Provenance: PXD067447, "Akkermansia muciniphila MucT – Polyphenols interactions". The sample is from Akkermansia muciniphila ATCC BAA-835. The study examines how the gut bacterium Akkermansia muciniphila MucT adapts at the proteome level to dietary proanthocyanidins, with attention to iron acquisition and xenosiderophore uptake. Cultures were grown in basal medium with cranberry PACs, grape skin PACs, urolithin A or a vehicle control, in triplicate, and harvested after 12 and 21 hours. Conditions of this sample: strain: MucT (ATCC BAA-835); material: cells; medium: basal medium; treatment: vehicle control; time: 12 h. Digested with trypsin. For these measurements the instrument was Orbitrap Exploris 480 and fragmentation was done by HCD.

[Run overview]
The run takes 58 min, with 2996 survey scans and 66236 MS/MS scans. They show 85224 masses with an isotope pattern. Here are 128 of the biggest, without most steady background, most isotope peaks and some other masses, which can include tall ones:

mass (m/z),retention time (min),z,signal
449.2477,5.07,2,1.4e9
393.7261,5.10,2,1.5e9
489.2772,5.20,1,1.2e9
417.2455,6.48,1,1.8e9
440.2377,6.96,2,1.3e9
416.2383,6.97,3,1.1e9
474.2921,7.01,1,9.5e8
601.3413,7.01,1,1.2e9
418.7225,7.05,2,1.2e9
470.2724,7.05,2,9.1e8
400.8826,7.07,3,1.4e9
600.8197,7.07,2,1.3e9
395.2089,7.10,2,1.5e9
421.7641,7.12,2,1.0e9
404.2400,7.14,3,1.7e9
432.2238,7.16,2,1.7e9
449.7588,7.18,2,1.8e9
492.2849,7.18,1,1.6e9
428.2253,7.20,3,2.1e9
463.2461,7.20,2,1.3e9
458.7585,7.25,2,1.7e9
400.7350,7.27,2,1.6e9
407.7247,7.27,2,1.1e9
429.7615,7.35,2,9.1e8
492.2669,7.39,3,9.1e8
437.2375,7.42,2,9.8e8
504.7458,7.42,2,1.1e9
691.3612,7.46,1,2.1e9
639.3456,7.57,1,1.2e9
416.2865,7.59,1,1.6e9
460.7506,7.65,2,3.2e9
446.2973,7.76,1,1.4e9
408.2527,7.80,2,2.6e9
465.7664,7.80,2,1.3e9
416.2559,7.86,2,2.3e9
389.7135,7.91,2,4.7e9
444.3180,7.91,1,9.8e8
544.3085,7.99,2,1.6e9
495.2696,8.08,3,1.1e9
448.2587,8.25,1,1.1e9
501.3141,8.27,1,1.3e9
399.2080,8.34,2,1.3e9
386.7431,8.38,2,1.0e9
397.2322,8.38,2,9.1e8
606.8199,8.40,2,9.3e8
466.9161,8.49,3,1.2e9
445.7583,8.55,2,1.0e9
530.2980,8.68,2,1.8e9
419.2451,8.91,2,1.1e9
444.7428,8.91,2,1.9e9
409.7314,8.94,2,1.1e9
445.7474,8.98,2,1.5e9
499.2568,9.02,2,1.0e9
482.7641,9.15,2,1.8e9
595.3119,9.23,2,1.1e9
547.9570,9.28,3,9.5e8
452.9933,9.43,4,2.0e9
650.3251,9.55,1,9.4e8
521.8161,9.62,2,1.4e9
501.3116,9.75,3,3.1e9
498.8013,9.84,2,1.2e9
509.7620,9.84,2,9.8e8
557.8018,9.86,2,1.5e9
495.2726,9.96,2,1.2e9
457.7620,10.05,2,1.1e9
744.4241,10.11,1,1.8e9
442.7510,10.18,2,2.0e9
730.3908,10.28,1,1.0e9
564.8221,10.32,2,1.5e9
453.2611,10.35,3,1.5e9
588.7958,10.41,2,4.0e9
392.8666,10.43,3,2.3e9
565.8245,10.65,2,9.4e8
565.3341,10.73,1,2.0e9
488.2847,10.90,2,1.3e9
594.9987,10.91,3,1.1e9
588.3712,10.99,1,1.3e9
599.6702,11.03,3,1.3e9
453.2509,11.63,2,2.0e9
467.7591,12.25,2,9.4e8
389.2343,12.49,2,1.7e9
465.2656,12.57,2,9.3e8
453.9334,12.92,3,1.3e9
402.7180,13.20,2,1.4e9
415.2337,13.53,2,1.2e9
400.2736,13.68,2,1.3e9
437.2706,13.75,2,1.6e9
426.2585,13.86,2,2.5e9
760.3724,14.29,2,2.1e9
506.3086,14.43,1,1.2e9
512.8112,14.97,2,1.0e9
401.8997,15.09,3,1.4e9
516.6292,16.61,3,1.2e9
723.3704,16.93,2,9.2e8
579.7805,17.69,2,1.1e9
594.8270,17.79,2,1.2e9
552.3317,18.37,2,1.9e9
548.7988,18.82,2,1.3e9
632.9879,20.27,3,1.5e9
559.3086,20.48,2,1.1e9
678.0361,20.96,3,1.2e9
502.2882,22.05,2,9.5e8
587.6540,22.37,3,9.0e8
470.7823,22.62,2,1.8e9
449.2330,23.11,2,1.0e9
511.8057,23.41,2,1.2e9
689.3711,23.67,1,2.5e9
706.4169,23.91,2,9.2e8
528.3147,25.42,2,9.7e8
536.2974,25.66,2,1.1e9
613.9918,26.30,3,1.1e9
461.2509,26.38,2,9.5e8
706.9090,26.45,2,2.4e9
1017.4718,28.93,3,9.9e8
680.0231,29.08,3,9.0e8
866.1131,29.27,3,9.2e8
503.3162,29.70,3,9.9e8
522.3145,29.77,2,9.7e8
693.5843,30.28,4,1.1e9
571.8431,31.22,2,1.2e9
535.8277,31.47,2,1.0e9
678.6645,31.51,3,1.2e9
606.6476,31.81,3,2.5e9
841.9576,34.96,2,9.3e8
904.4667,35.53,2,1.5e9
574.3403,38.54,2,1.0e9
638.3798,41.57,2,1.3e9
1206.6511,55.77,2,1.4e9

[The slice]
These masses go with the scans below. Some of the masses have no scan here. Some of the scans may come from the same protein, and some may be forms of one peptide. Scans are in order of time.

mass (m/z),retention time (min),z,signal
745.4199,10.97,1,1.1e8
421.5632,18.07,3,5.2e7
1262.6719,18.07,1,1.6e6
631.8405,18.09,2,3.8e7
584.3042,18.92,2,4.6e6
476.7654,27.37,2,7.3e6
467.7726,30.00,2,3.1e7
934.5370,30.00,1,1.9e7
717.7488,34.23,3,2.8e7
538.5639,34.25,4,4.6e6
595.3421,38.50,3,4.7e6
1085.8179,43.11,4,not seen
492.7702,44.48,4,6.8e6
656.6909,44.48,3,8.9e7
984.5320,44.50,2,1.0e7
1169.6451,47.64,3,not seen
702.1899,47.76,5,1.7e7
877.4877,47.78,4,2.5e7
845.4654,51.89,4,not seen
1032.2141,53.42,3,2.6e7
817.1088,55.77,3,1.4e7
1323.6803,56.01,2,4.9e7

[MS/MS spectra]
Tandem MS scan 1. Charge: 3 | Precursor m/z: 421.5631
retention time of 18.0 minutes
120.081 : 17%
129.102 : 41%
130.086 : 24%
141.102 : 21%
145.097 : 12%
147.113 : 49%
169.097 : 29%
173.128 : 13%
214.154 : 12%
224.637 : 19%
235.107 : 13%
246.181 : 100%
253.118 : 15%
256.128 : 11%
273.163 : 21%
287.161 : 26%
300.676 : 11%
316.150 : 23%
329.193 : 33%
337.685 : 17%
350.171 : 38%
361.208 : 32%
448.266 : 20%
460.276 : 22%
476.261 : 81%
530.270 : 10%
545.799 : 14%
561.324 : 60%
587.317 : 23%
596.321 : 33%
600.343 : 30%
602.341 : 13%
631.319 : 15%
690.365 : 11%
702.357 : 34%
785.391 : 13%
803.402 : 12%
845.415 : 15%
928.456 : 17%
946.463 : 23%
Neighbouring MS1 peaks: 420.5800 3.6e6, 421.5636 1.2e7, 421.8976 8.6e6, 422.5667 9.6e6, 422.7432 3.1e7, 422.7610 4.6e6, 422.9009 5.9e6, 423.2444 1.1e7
Ions assigned: 147.113: y1, 246.181: y2, 361.208: y3, 460.276: y4, 561.324: y5, 690.365: y6, 545.799: y9²⁺, 596.321: y10²⁺, 329.193: b3, 476.261: b4, 287.161: b5²⁺, 702.357: b6, 803.402: b7, 129.102: y1-H2O, 130.086: y1-NH3, 587.317: y10-H2O²⁺, 785.391: b7-H2O, 145.097: a2, 448.266: a4, 316.150: internal-TVD, 530.270: internal-RFPE, 120.081: imm(F)
Rank 1: ATRFPETVDVK
Reliability: firm, 99%
Protein: ATPase associated with various cellular activities AAA_3 (Amuc_1781, B2UMP3)

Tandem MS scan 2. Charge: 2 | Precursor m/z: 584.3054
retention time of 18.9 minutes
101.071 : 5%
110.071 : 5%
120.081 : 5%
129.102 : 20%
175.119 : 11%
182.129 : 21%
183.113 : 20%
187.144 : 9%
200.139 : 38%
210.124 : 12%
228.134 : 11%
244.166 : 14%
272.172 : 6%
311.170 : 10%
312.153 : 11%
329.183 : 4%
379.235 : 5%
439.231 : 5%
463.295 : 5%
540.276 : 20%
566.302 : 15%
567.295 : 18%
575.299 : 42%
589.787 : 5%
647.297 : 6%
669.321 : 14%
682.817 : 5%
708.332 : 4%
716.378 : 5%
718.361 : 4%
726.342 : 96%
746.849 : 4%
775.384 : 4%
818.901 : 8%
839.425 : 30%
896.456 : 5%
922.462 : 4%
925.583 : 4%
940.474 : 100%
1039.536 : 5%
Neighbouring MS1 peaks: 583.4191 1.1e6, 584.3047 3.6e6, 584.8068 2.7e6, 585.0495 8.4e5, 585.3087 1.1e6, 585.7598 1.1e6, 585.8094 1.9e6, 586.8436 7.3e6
Ions assigned: 175.119: y1, 439.231: y3, 540.276: y4, 669.321: y5, 726.342: y6, 839.425: y7, 940.474: y8, 1039.536: y9, 228.134: b2, 329.183: b3, 708.332: y6-H2O, 922.462: y8-H2O, 210.124: b2-H2O, 311.170: b3-H2O, 312.153: b3-NH3, 101.071: a1, 200.139: a2, 575.299: prec-H2O²⁺
Rank 1: QVTLGETTYR
Reliability: firm, 99%
Protein: ATPase associated with various cellular activities AAA_3 (Amuc_1781, B2UMP3)

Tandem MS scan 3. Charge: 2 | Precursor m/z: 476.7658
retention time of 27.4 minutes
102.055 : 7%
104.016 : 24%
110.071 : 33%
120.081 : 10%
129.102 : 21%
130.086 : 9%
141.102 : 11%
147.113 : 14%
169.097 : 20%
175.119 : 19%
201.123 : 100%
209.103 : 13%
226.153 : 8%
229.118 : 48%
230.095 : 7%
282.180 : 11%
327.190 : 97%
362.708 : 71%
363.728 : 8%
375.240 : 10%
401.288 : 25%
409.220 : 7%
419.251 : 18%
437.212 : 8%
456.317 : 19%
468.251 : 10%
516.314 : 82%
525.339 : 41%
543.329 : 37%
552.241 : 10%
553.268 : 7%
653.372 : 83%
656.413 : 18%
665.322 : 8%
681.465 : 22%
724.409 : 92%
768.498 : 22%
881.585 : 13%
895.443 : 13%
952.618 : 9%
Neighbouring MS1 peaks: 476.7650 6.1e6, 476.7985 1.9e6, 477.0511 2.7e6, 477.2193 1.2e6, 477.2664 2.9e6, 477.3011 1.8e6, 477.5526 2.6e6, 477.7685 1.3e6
Ions assigned: 175.119: y1, 401.288: y3, 516.314: y4, 653.372: y5, 327.190: y5²⁺, 724.409: y6, 362.708: y6²⁺, 419.251: y7²⁺, 229.118: b2, 437.212: b4, 552.241: b5, 665.322: b6, 201.123: a2, 409.220: a4, 468.251: prec-NH3²⁺, 209.103: internal-AH, 110.071: imm(H)
Rank 1: DLAHDILR
Reliability: firm, 99%
Protein: ATPase associated with various cellular activities AAA_3 (Amuc_1781, B2UMP3)
Probable co-eluting peptide: KVFPAIAGAPALSPKPLVK (4+, m/z 476.80): 147.113: y1, 375.240: b3, 456.317: y4, 543.329: b5, 656.413: b6, 681.465: y6, 768.498: y7, 881.585: y8, 952.618: y9

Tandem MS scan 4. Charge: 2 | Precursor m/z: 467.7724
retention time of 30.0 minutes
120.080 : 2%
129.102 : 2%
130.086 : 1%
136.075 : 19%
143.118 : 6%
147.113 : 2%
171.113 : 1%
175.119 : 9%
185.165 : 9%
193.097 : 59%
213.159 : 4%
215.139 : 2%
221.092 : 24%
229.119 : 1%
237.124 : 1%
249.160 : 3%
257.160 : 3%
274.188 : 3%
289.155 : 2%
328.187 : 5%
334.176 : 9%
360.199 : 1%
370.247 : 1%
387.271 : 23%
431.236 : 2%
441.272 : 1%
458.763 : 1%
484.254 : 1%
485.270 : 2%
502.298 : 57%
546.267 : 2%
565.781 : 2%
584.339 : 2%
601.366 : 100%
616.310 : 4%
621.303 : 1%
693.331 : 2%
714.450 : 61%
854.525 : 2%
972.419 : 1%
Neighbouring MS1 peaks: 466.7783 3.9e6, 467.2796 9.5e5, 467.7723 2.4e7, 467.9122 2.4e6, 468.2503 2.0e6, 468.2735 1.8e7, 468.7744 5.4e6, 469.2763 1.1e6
Ions assigned: 175.119: y1, 274.188: y2, 387.271: y3, 502.298: y4, 601.366: y5, 714.450: y6, 221.092: b2, 334.176: b3, 257.160: y2-NH3, 370.247: y3-NH3, 485.270: y4-NH3, 584.339: y5-NH3, 193.097: a2, 458.763: prec-H2O²⁺, 185.165: internal-IV-CO, 213.159: internal-IV, 229.119: internal-DL, 328.187: internal-IVD, 441.272: internal-IVDL, 136.075: imm(Y)
Rank 1: GYIVDLVR
Reliability: firm, 99%
Protein: ATPase associated with various cellular activities AAA_3 (Amuc_1781, B2UMP3)

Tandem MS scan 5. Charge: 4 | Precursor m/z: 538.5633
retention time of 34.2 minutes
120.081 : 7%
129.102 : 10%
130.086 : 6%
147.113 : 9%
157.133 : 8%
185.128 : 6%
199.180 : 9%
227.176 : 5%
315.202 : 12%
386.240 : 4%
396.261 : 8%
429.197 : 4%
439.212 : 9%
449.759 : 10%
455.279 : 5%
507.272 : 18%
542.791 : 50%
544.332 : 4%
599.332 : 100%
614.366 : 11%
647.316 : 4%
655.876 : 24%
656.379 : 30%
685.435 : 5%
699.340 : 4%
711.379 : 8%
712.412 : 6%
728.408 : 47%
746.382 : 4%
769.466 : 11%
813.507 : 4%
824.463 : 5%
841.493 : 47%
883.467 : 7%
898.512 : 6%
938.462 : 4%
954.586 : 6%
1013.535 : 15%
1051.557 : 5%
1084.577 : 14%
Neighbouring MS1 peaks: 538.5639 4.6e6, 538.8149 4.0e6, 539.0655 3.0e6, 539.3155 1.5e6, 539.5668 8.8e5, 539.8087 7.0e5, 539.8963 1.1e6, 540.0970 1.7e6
Ions assigned: 147.113: y1, 315.202: y3, 386.240: y4, 656.379: y6, 769.466: y7, 898.512: y8, 449.759: y8²⁺, 1013.535: y9, 507.272: y9²⁺, 1084.577: y10, 542.791: y10²⁺, 599.332: y11²⁺, 655.876: y12²⁺, 712.412: y13²⁺, 396.261: b4, 614.366: b6, 728.408: b7, 841.493: b8, 954.586: b9, 129.102: y1-H2O, 130.086: y1-NH3, 711.379: b7-NH3, 824.463: b8-NH3, 157.133: internal-LA-CO, 185.128: internal-LA, 199.180: internal-LI-CO, 227.176: internal-LI, 429.197: internal-LADE, 120.081: imm(F)
Rank 1: KGPIFANLILADEINRAPAK
Reliability: firm, 99%
Protein: ATPase associated with various cellular activities AAA_3 (Amuc_1781, B2UMP3)

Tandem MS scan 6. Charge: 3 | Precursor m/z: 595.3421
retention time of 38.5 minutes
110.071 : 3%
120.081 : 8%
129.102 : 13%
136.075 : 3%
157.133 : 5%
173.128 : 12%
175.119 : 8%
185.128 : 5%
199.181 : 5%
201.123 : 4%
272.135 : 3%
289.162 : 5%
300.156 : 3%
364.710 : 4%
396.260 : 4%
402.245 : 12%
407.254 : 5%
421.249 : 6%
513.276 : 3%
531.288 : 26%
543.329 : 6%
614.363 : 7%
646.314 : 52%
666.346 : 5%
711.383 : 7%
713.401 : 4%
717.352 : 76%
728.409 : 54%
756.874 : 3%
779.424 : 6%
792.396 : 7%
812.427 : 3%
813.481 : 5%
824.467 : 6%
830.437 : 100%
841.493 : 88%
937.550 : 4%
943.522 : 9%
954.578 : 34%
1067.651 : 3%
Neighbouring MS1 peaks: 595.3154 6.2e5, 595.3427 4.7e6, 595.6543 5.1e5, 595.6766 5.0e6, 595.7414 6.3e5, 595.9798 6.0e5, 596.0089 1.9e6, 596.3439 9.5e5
Relative to scan 5, the neutral mass is about 367.22 Da lighter. Recurring here: scan 5's b4, b6, b7, b8 and b9. Moved by the same mass: scan 5's y6 to 289.162 (y2 here), y7 to 402.245 (y3 here), y8 to 531.288 (y4 here), y9 to 646.314 (y5 here), y10 to 717.352 (y6 here).
Ions assigned: 175.119: y1, 289.162: y2, 402.245: y3, 531.288: y4, 646.314: y5, 717.352: y6, 830.437: y7, 943.522: y8, 396.260: b4, 543.329: b5, 614.363: b6, 728.409: b7, 364.710: b7²⁺, 841.493: b8, 421.249: b8²⁺, 954.578: b9, 1067.651: b10, 272.135: y2-NH3, 513.276: y4-H2O, 812.427: y7-H2O, 711.383: b7-NH3, 824.467: b8-NH3, 937.550: b9-NH3, 157.133: internal-LA-CO, 185.128: internal-LA, 300.156: internal-LAD, 120.081: imm(F)
Rank 1: KGPIFANLILADEINR
Reliability: firm, 99%
Protein: ATPase associated with various cellular activities AAA_3 (Amuc_1781, B2UMP3)

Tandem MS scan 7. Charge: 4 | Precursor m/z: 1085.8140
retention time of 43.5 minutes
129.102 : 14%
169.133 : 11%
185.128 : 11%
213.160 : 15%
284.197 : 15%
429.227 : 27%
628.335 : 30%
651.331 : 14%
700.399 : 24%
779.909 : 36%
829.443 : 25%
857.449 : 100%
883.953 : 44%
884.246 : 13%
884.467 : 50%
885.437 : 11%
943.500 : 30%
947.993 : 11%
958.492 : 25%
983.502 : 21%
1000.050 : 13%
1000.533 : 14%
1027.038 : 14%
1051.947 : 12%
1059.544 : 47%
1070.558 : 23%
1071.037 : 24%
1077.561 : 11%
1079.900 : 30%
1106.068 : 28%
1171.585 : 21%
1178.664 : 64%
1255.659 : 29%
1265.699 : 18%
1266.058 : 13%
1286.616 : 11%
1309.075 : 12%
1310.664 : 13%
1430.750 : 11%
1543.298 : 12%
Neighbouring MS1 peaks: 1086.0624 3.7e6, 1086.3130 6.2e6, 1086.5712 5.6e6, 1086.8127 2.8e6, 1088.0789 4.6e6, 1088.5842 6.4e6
Ions assigned: 857.449: y8, 429.227: y8²⁺, 958.492: y9, 1059.544: y10, 1255.659: y12, 628.335: y12²⁺, 883.953: y17²⁺, 947.993: y18²⁺, 983.502: y19²⁺, 1027.038: y20²⁺, 1070.558: y21²⁺, 1106.068: y22²⁺, 1171.585: y23²⁺, 213.160: b2, 1430.750: b12, 779.909: b13²⁺, 829.443: b14²⁺, 943.500: b16²⁺, 1000.050: b17²⁺, 1543.298: b28²⁺
Rank 1: VLVTYPTREEELQVLDLMASSAKPPETSPVTTPEQVAASR
Reliability: good, 90%
Protein: ATPase associated with various cellular activities AAA_3 (Amuc_1781, B2UMP3)

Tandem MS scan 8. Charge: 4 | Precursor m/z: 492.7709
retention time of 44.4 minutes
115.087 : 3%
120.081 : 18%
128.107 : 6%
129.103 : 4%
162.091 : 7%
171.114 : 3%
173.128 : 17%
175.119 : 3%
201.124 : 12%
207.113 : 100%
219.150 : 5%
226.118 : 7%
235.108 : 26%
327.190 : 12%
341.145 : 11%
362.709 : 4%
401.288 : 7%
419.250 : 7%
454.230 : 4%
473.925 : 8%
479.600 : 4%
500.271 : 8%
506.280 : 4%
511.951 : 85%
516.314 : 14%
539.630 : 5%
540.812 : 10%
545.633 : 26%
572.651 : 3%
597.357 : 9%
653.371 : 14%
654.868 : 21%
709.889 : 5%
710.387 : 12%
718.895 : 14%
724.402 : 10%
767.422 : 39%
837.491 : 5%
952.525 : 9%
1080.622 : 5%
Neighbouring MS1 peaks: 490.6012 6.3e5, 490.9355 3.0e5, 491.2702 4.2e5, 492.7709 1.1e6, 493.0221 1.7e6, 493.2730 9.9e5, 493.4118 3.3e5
Relative to scan 3, the neutral mass is about 1015.54 Da heavier. The peaks in common include that scan's y1, y3, y4, y5, y5²⁺, y6, y6²⁺ and y7²⁺.
Ions assigned: 175.119: y1, 401.288: y3, 516.314: y4, 653.371: y5, 327.190: y5²⁺, 724.402: y6, 362.709: y6²⁺, 837.491: y7, 419.250: y7²⁺, 952.525: y8, 1080.622: y9, 540.812: y9²⁺, 597.357: y10²⁺, 654.868: y11²⁺, 718.895: y12²⁺, 479.600: y12³⁺, 767.422: y13²⁺, 511.951: y13³⁺, 545.633: y14³⁺, 235.108: b2, 709.889: y12-H2O²⁺, 710.387: y12-NH3²⁺, 207.113: a2, 173.128: internal-VT-CO, 201.124: internal-VT, 226.118: internal-PQ, 341.145: internal-PQD, 454.230: internal-PQDI, 120.081: imm(F)
Rank 1: SFVTPQDIKDLAHDILR
Reliability: firm, 99%
Protein: ATPase associated with various cellular activities AAA_3 (Amuc_1781, B2UMP3)

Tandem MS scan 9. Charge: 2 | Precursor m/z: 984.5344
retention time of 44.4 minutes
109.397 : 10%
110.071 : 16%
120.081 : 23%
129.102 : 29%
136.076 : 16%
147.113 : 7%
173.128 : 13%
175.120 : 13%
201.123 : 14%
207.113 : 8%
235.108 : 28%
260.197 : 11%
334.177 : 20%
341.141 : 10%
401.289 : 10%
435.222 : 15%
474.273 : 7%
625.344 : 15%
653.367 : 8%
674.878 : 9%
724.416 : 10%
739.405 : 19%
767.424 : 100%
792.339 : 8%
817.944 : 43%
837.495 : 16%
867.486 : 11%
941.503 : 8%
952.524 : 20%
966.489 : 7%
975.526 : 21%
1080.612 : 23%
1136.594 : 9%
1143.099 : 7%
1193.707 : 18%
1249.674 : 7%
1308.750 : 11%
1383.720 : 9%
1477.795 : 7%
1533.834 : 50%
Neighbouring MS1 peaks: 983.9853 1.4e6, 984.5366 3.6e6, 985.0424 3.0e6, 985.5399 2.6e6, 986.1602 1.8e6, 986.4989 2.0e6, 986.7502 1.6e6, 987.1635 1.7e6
The same neutral mass as scan 8, at another charge and at about the same time. Shared peaks include scan 8's y1, y3, y5, y6, y7, y8, y9 and y13²⁺.
Ions assigned: 175.120: y1, 401.289: y3, 653.367: y5, 724.416: y6, 837.495: y7, 952.524: y8, 1080.612: y9, 1193.707: y10, 1308.750: y11, 1533.834: y13, 767.424: y13²⁺, 817.944: y14²⁺, 867.486: y15²⁺, 235.108: b2, 334.177: b3, 435.222: b4, 207.113: a2, 975.526: prec-H2O²⁺, 173.128: internal-VT-CO, 201.123: internal-VT, 110.071: imm(H), 120.081: imm(F)
Rank 1: SFVTPQDIKDLAHDILR
Reliability: firm, 99%
Protein: ATPase associated with various cellular activities AAA_3 (Amuc_1781, B2UMP3)

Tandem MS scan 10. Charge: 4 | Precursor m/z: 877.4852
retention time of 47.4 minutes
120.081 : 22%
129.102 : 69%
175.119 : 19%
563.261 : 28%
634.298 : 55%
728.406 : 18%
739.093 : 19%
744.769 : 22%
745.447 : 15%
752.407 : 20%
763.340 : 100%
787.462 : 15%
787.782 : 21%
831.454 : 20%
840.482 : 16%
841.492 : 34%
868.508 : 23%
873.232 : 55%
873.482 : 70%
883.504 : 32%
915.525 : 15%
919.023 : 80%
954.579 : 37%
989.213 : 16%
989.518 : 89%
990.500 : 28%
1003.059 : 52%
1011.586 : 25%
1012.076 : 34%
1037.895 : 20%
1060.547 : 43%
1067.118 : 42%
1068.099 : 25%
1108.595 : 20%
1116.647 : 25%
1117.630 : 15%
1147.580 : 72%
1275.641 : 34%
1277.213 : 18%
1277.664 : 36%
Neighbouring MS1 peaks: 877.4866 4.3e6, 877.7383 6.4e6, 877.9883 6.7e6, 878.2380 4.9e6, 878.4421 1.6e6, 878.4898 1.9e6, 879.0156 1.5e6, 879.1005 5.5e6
Against scan 5, the neutral mass is about 1355.69 Da heavier. The peaks in common include that scan's b7, b8 and b9.
Ions assigned: 175.119: y1, 563.261: y4, 634.298: y5, 763.340: y6, 989.518: y8, 1060.547: y9, 1147.580: y10, 1275.641: y11, 1037.895: y28³⁺, 728.406: b7, 841.492: b8, 954.579: b9, 883.504: b16²⁺, 919.023: b17²⁺, 1003.059: b19²⁺, 1067.118: b20²⁺, 1116.647: b21²⁺, 744.769: b21³⁺, 787.462: b22³⁺, 915.525: b26³⁺, 873.232: prec-NH3⁴⁺, 120.081: imm(F), 873.482: prec-NH3⁴⁺+i
Rank 1: KGPIFANLILADEINRAPAKVQSALLEAMQER
Reliability: firm, 99%
Protein: ATPase associated with various cellular activities AAA_3 (Amuc_1781, B2UMP3)

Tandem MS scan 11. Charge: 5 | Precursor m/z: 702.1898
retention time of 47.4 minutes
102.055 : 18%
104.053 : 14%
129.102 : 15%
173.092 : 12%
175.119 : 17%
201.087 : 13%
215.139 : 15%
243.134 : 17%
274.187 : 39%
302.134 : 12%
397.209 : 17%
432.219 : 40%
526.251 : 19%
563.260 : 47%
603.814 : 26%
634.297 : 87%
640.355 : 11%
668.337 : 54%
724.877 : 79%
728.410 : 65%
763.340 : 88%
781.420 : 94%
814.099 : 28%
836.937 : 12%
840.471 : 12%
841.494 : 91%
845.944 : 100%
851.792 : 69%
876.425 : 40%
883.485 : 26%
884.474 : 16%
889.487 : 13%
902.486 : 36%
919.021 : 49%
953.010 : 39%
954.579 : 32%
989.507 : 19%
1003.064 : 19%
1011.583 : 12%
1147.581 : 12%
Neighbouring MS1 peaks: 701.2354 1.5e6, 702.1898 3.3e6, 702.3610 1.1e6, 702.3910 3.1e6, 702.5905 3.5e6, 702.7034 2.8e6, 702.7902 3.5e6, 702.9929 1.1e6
Same neutral mass as scan 10, at another charge and at about the same time. Shared peaks include that scan's b17²⁺, b19²⁺, y1, y4, y5, y6, y8 and y10.
Ions assigned: 175.119: y1, 432.219: y3, 563.260: y4, 634.297: y5, 763.340: y6, 876.425: y7, 989.507: y8, 1147.581: y10, 814.099: y22³⁺, 851.792: y23³⁺, 889.487: y24³⁺, 728.410: b7, 841.494: b8, 954.579: b9, 919.021: b17²⁺, 1003.064: b19²⁺, 173.092: internal-EA-CO, 201.087: internal-EA, 215.139: internal-EI-CO, 243.134: internal-EI, 102.055: imm(E), 104.053: imm(M)
Rank 1: KGPIFANLILADEINRAPAKVQSALLEAMQER
Reliability: good, 90%
Protein: ATPase associated with various cellular activities AAA_3 (Amuc_1781, B2UMP3)

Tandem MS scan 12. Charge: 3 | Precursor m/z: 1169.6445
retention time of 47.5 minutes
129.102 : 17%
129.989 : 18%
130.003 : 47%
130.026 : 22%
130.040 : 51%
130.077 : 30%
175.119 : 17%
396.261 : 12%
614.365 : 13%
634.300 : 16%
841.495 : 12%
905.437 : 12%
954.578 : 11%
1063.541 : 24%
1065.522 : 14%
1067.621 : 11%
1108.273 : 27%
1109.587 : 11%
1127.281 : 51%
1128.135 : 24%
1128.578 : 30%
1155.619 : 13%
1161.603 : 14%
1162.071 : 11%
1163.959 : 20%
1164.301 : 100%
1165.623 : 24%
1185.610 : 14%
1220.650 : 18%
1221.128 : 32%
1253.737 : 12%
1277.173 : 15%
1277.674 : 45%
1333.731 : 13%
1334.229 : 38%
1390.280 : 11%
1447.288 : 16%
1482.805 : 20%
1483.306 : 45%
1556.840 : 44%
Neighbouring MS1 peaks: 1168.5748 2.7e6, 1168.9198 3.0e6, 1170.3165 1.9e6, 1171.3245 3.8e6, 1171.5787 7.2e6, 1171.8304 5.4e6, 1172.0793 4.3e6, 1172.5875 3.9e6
The same neutral mass as scan 10, at another charge and at about the same time. Shared peaks include that scan's b8, b9, y1 and y5.
Ions assigned: 175.119: y1, 634.300: y5, 1220.650: y22²⁺, 1277.173: y23²⁺, 1333.731: y24²⁺, 1390.280: y25²⁺, 1447.288: y26²⁺, 1482.805: y27²⁺, 396.261: b4, 614.365: b6, 841.495: b8, 954.578: b9, 1253.737: b12, 1163.959: prec-NH3³⁺, 1334.229: y24²⁺+i, 1483.306: y27²⁺+i
Rank 1: KGPIFANLILADEINRAPAKVQSALLEAMQER
Reliability: good, 90%
Protein: ATPase associated with various cellular activities AAA_3 (Amuc_1781, B2UMP3)

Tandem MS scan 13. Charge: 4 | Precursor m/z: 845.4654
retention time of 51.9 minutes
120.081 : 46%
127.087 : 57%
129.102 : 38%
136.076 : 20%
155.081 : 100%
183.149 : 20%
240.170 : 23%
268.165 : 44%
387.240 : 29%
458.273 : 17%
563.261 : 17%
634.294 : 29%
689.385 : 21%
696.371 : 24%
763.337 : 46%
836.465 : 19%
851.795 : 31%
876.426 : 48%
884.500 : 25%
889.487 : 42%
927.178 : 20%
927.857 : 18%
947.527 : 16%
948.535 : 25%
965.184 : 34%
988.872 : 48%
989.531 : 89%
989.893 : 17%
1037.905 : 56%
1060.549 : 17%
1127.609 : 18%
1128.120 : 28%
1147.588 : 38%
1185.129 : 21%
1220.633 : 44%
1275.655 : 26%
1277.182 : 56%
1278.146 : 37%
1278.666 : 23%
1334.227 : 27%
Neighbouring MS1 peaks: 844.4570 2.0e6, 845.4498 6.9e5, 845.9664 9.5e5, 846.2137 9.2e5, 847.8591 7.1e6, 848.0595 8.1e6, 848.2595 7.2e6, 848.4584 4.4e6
Relative to scan 12, this peptide measures about 128.08 Da lighter. Recurring here: that scan's y5, y22²⁺ and y23²⁺.
Ions assigned: 563.261: y4, 634.294: y5, 763.337: y6, 876.426: y7, 1060.549: y9, 1147.588: y10, 1275.655: y11, 1127.609: y20²⁺, 1185.129: y21²⁺, 1220.633: y22²⁺, 1277.182: y23²⁺, 851.795: y23³⁺, 889.487: y24³⁺, 927.178: y25³⁺, 965.184: y26³⁺, 988.872: y27³⁺, 1037.905: y28³⁺, 155.081: b2, 268.165: b3, 696.371: b7-NH3, 127.087: a2, 240.170: a3, 120.081: imm(F), 1128.120: y20²⁺+i
Rank 1: GPIFANLILADEINRAPAKVQSALLEAMQER
Reliability: firm, 99%
Protein: ATPase associated with various cellular activities AAA_3 (Amuc_1781, B2UMP3)

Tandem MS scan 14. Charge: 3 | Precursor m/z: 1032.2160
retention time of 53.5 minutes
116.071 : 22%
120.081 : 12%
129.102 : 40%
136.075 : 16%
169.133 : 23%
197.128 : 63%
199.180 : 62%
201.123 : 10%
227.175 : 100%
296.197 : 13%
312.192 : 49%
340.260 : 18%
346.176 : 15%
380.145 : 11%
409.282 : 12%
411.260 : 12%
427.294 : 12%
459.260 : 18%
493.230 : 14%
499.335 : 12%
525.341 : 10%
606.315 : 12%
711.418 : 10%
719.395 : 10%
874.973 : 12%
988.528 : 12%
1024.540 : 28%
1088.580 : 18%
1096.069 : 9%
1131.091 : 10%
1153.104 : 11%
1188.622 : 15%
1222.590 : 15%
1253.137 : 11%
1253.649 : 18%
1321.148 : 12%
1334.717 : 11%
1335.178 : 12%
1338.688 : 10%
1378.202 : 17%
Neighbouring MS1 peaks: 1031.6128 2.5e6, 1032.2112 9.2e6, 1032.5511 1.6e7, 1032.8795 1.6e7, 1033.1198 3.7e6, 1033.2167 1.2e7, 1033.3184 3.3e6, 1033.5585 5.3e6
Ions assigned: 116.071: y1, 312.192: y3, 411.260: y4, 874.973: y16²⁺, 988.528: y18²⁺, 1088.580: y20²⁺, 1153.104: y21²⁺, 1188.622: y22²⁺, 1253.137: y23²⁺, 1378.202: y25²⁺, 227.175: b2, 340.260: b3, 427.294: b4, 719.395: b6, 197.128: y2-H2O, 409.282: b4-H2O, 199.180: a2, 201.123: internal-LS, 296.197: internal-VPV, 380.145: internal-SYE, 493.230: internal-LSYE, 136.075: imm(Y), 1253.649: y23²⁺+i
Rank 1: ILLSYEAEAENISTDDVIDHILTKVPVP
Reliability: good, 90%
Protein: ATPase associated with various cellular activities AAA_3 (Amuc_1781, B2UMP3)

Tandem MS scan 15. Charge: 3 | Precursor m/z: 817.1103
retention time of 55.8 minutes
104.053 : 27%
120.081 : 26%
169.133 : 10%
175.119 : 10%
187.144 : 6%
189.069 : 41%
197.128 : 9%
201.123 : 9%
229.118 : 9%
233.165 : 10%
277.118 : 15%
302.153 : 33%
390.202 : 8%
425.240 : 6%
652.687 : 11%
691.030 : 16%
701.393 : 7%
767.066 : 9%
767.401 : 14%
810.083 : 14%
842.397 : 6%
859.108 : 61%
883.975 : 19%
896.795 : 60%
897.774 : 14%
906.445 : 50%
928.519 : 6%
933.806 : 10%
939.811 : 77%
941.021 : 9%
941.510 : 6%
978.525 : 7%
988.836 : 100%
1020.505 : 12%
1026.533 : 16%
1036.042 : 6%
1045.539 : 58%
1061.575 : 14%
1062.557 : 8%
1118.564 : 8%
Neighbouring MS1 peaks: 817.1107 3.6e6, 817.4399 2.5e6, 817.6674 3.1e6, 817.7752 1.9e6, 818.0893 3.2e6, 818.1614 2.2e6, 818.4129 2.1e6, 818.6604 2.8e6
Ions assigned: 175.119: y1, 883.975: y15²⁺, 1061.575: y18²⁺, 229.118: b2, 941.510: b8-H2O, 201.123: a2
Rank 1: DLVNQIYIDDAVRGYIVDLVR
Reliability: tentative, 60%
Protein: ATPase associated with various cellular activities AAA_3 (Amuc_1781, B2UMP3), if the peptide is right

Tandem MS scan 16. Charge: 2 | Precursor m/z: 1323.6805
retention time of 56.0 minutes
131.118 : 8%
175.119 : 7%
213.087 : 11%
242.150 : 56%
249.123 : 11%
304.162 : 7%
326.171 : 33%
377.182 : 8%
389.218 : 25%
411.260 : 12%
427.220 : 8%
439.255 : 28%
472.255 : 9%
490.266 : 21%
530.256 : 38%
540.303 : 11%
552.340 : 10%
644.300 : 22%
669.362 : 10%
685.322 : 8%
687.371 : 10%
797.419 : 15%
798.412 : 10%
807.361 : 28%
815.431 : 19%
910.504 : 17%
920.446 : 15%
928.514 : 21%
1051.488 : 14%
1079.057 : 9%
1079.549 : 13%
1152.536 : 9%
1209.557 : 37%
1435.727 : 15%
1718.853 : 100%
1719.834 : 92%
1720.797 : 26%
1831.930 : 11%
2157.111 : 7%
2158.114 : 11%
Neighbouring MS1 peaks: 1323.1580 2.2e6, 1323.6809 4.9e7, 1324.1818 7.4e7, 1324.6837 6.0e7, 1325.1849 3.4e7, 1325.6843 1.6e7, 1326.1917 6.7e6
Ions assigned: 175.119: y1, 304.162: y2, 530.256: y4, 644.300: y5, 807.361: y6, 920.446: y7, 1051.488: y8, 1152.536: y9, 1209.557: y10, 1435.727: y12, 1718.853: y15, 1831.930: y16, 1079.057: y19²⁺, 242.150: b2, 389.218: b3, 490.266: b4, 815.431: b7, 928.514: b8, 472.255: b4-H2O, 685.322: b6-NH3, 797.419: b7-H2O, 910.504: b8-H2O, 213.087: internal-PD, 249.123: internal-FT, 326.171: internal-PDL, 377.182: internal-QFT, 427.220: internal-TPDL, 439.255: internal-PDLL
Rank 1: IQFTPDLLPADLLGTMIYNPEER
Reliability: firm, 99%
Protein: ATPase associated with various cellular activities AAA_3 (Amuc_1781, B2UMP3)

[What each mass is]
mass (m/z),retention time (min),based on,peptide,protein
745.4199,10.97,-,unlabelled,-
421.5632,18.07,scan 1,ATRFPETVDVK,ATPase associated with various cellular activities AAA_3 (B2UMP3)
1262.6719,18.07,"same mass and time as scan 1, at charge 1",ATRFPETVDVK,ATPase associated with various cellular activities AAA_3 (B2UMP3)
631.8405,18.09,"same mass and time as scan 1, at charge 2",ATRFPETVDVK,ATPase associated with various cellular activities AAA_3 (B2UMP3)
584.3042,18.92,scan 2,QVTLGETTYR,ATPase associated with various cellular activities AAA_3 (B2UMP3)
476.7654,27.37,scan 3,DLAHDILR,ATPase associated with various cellular activities AAA_3 (B2UMP3)
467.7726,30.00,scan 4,GYIVDLVR,ATPase associated with various cellular activities AAA_3 (B2UMP3)
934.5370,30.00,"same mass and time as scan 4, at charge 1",GYIVDLVR,ATPase associated with various cellular activities AAA_3 (B2UMP3)
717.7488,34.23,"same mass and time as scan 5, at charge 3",KGPIFANLILADEINRAPAK,ATPase associated with various cellular activities AAA_3 (B2UMP3)
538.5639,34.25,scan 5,KGPIFANLILADEINRAPAK,ATPase associated with various cellular activities AAA_3 (B2UMP3)
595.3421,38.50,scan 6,KGPIFANLILADEINR,ATPase associated with various cellular activities AAA_3 (B2UMP3)
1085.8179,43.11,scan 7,VLVTYPTREEELQVLDLMASSAKPPETSPVTTPEQVAASR,ATPase associated with various cellular activities AAA_3 (B2UMP3)
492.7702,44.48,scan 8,SFVTPQDIKDLAHDILR,ATPase associated with various cellular activities AAA_3 (B2UMP3)
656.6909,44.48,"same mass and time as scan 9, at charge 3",SFVTPQDIKDLAHDILR,ATPase associated with various cellular activities AAA_3 (B2UMP3)
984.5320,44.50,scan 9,SFVTPQDIKDLAHDILR,ATPase associated with various cellular activities AAA_3 (B2UMP3)
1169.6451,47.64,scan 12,KGPIFANLILADEINRAPAKVQSALLEAMQER,ATPase associated with various cellular activities AAA_3 (B2UMP3)
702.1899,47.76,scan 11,KGPIFANLILADEINRAPAKVQSALLEAMQER,ATPase associated with various cellular activities AAA_3 (B2UMP3)
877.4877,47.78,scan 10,KGPIFANLILADEINRAPAKVQSALLEAMQER,ATPase associated with various cellular activities AAA_3 (B2UMP3)
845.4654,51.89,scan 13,GPIFANLILADEINRAPAKVQSALLEAMQER,ATPase associated with various cellular activities AAA_3 (B2UMP3)
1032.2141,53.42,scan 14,ILLSYEAEAENISTDDVIDHILTKVPVP,ATPase associated with various cellular activities AAA_3 (B2UMP3)
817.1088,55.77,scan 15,DLVNQIYIDDAVRGYIVDLVR (uncertain),"ATPase associated with various cellular activities AAA_3 (B2UMP3), if the peptide is right"
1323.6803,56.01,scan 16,IQFTPDLLPADLLGTMIYNPEER,ATPase associated with various cellular activities AAA_3 (B2UMP3)

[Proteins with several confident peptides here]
- Scans 1, 2, 3, 4, 5, 6, 7, 8, 9, 10, 11, 12, 13, 14 and 16: 12 peptides of ATPase associated with various cellular activities AAA_3 (Amuc_1781, B2UMP3). These scans cover residues 76-98, 104-145, 179-218, 232-250, 281-297 and 300-327 of its 327 residues. Scan 15 may belong here too.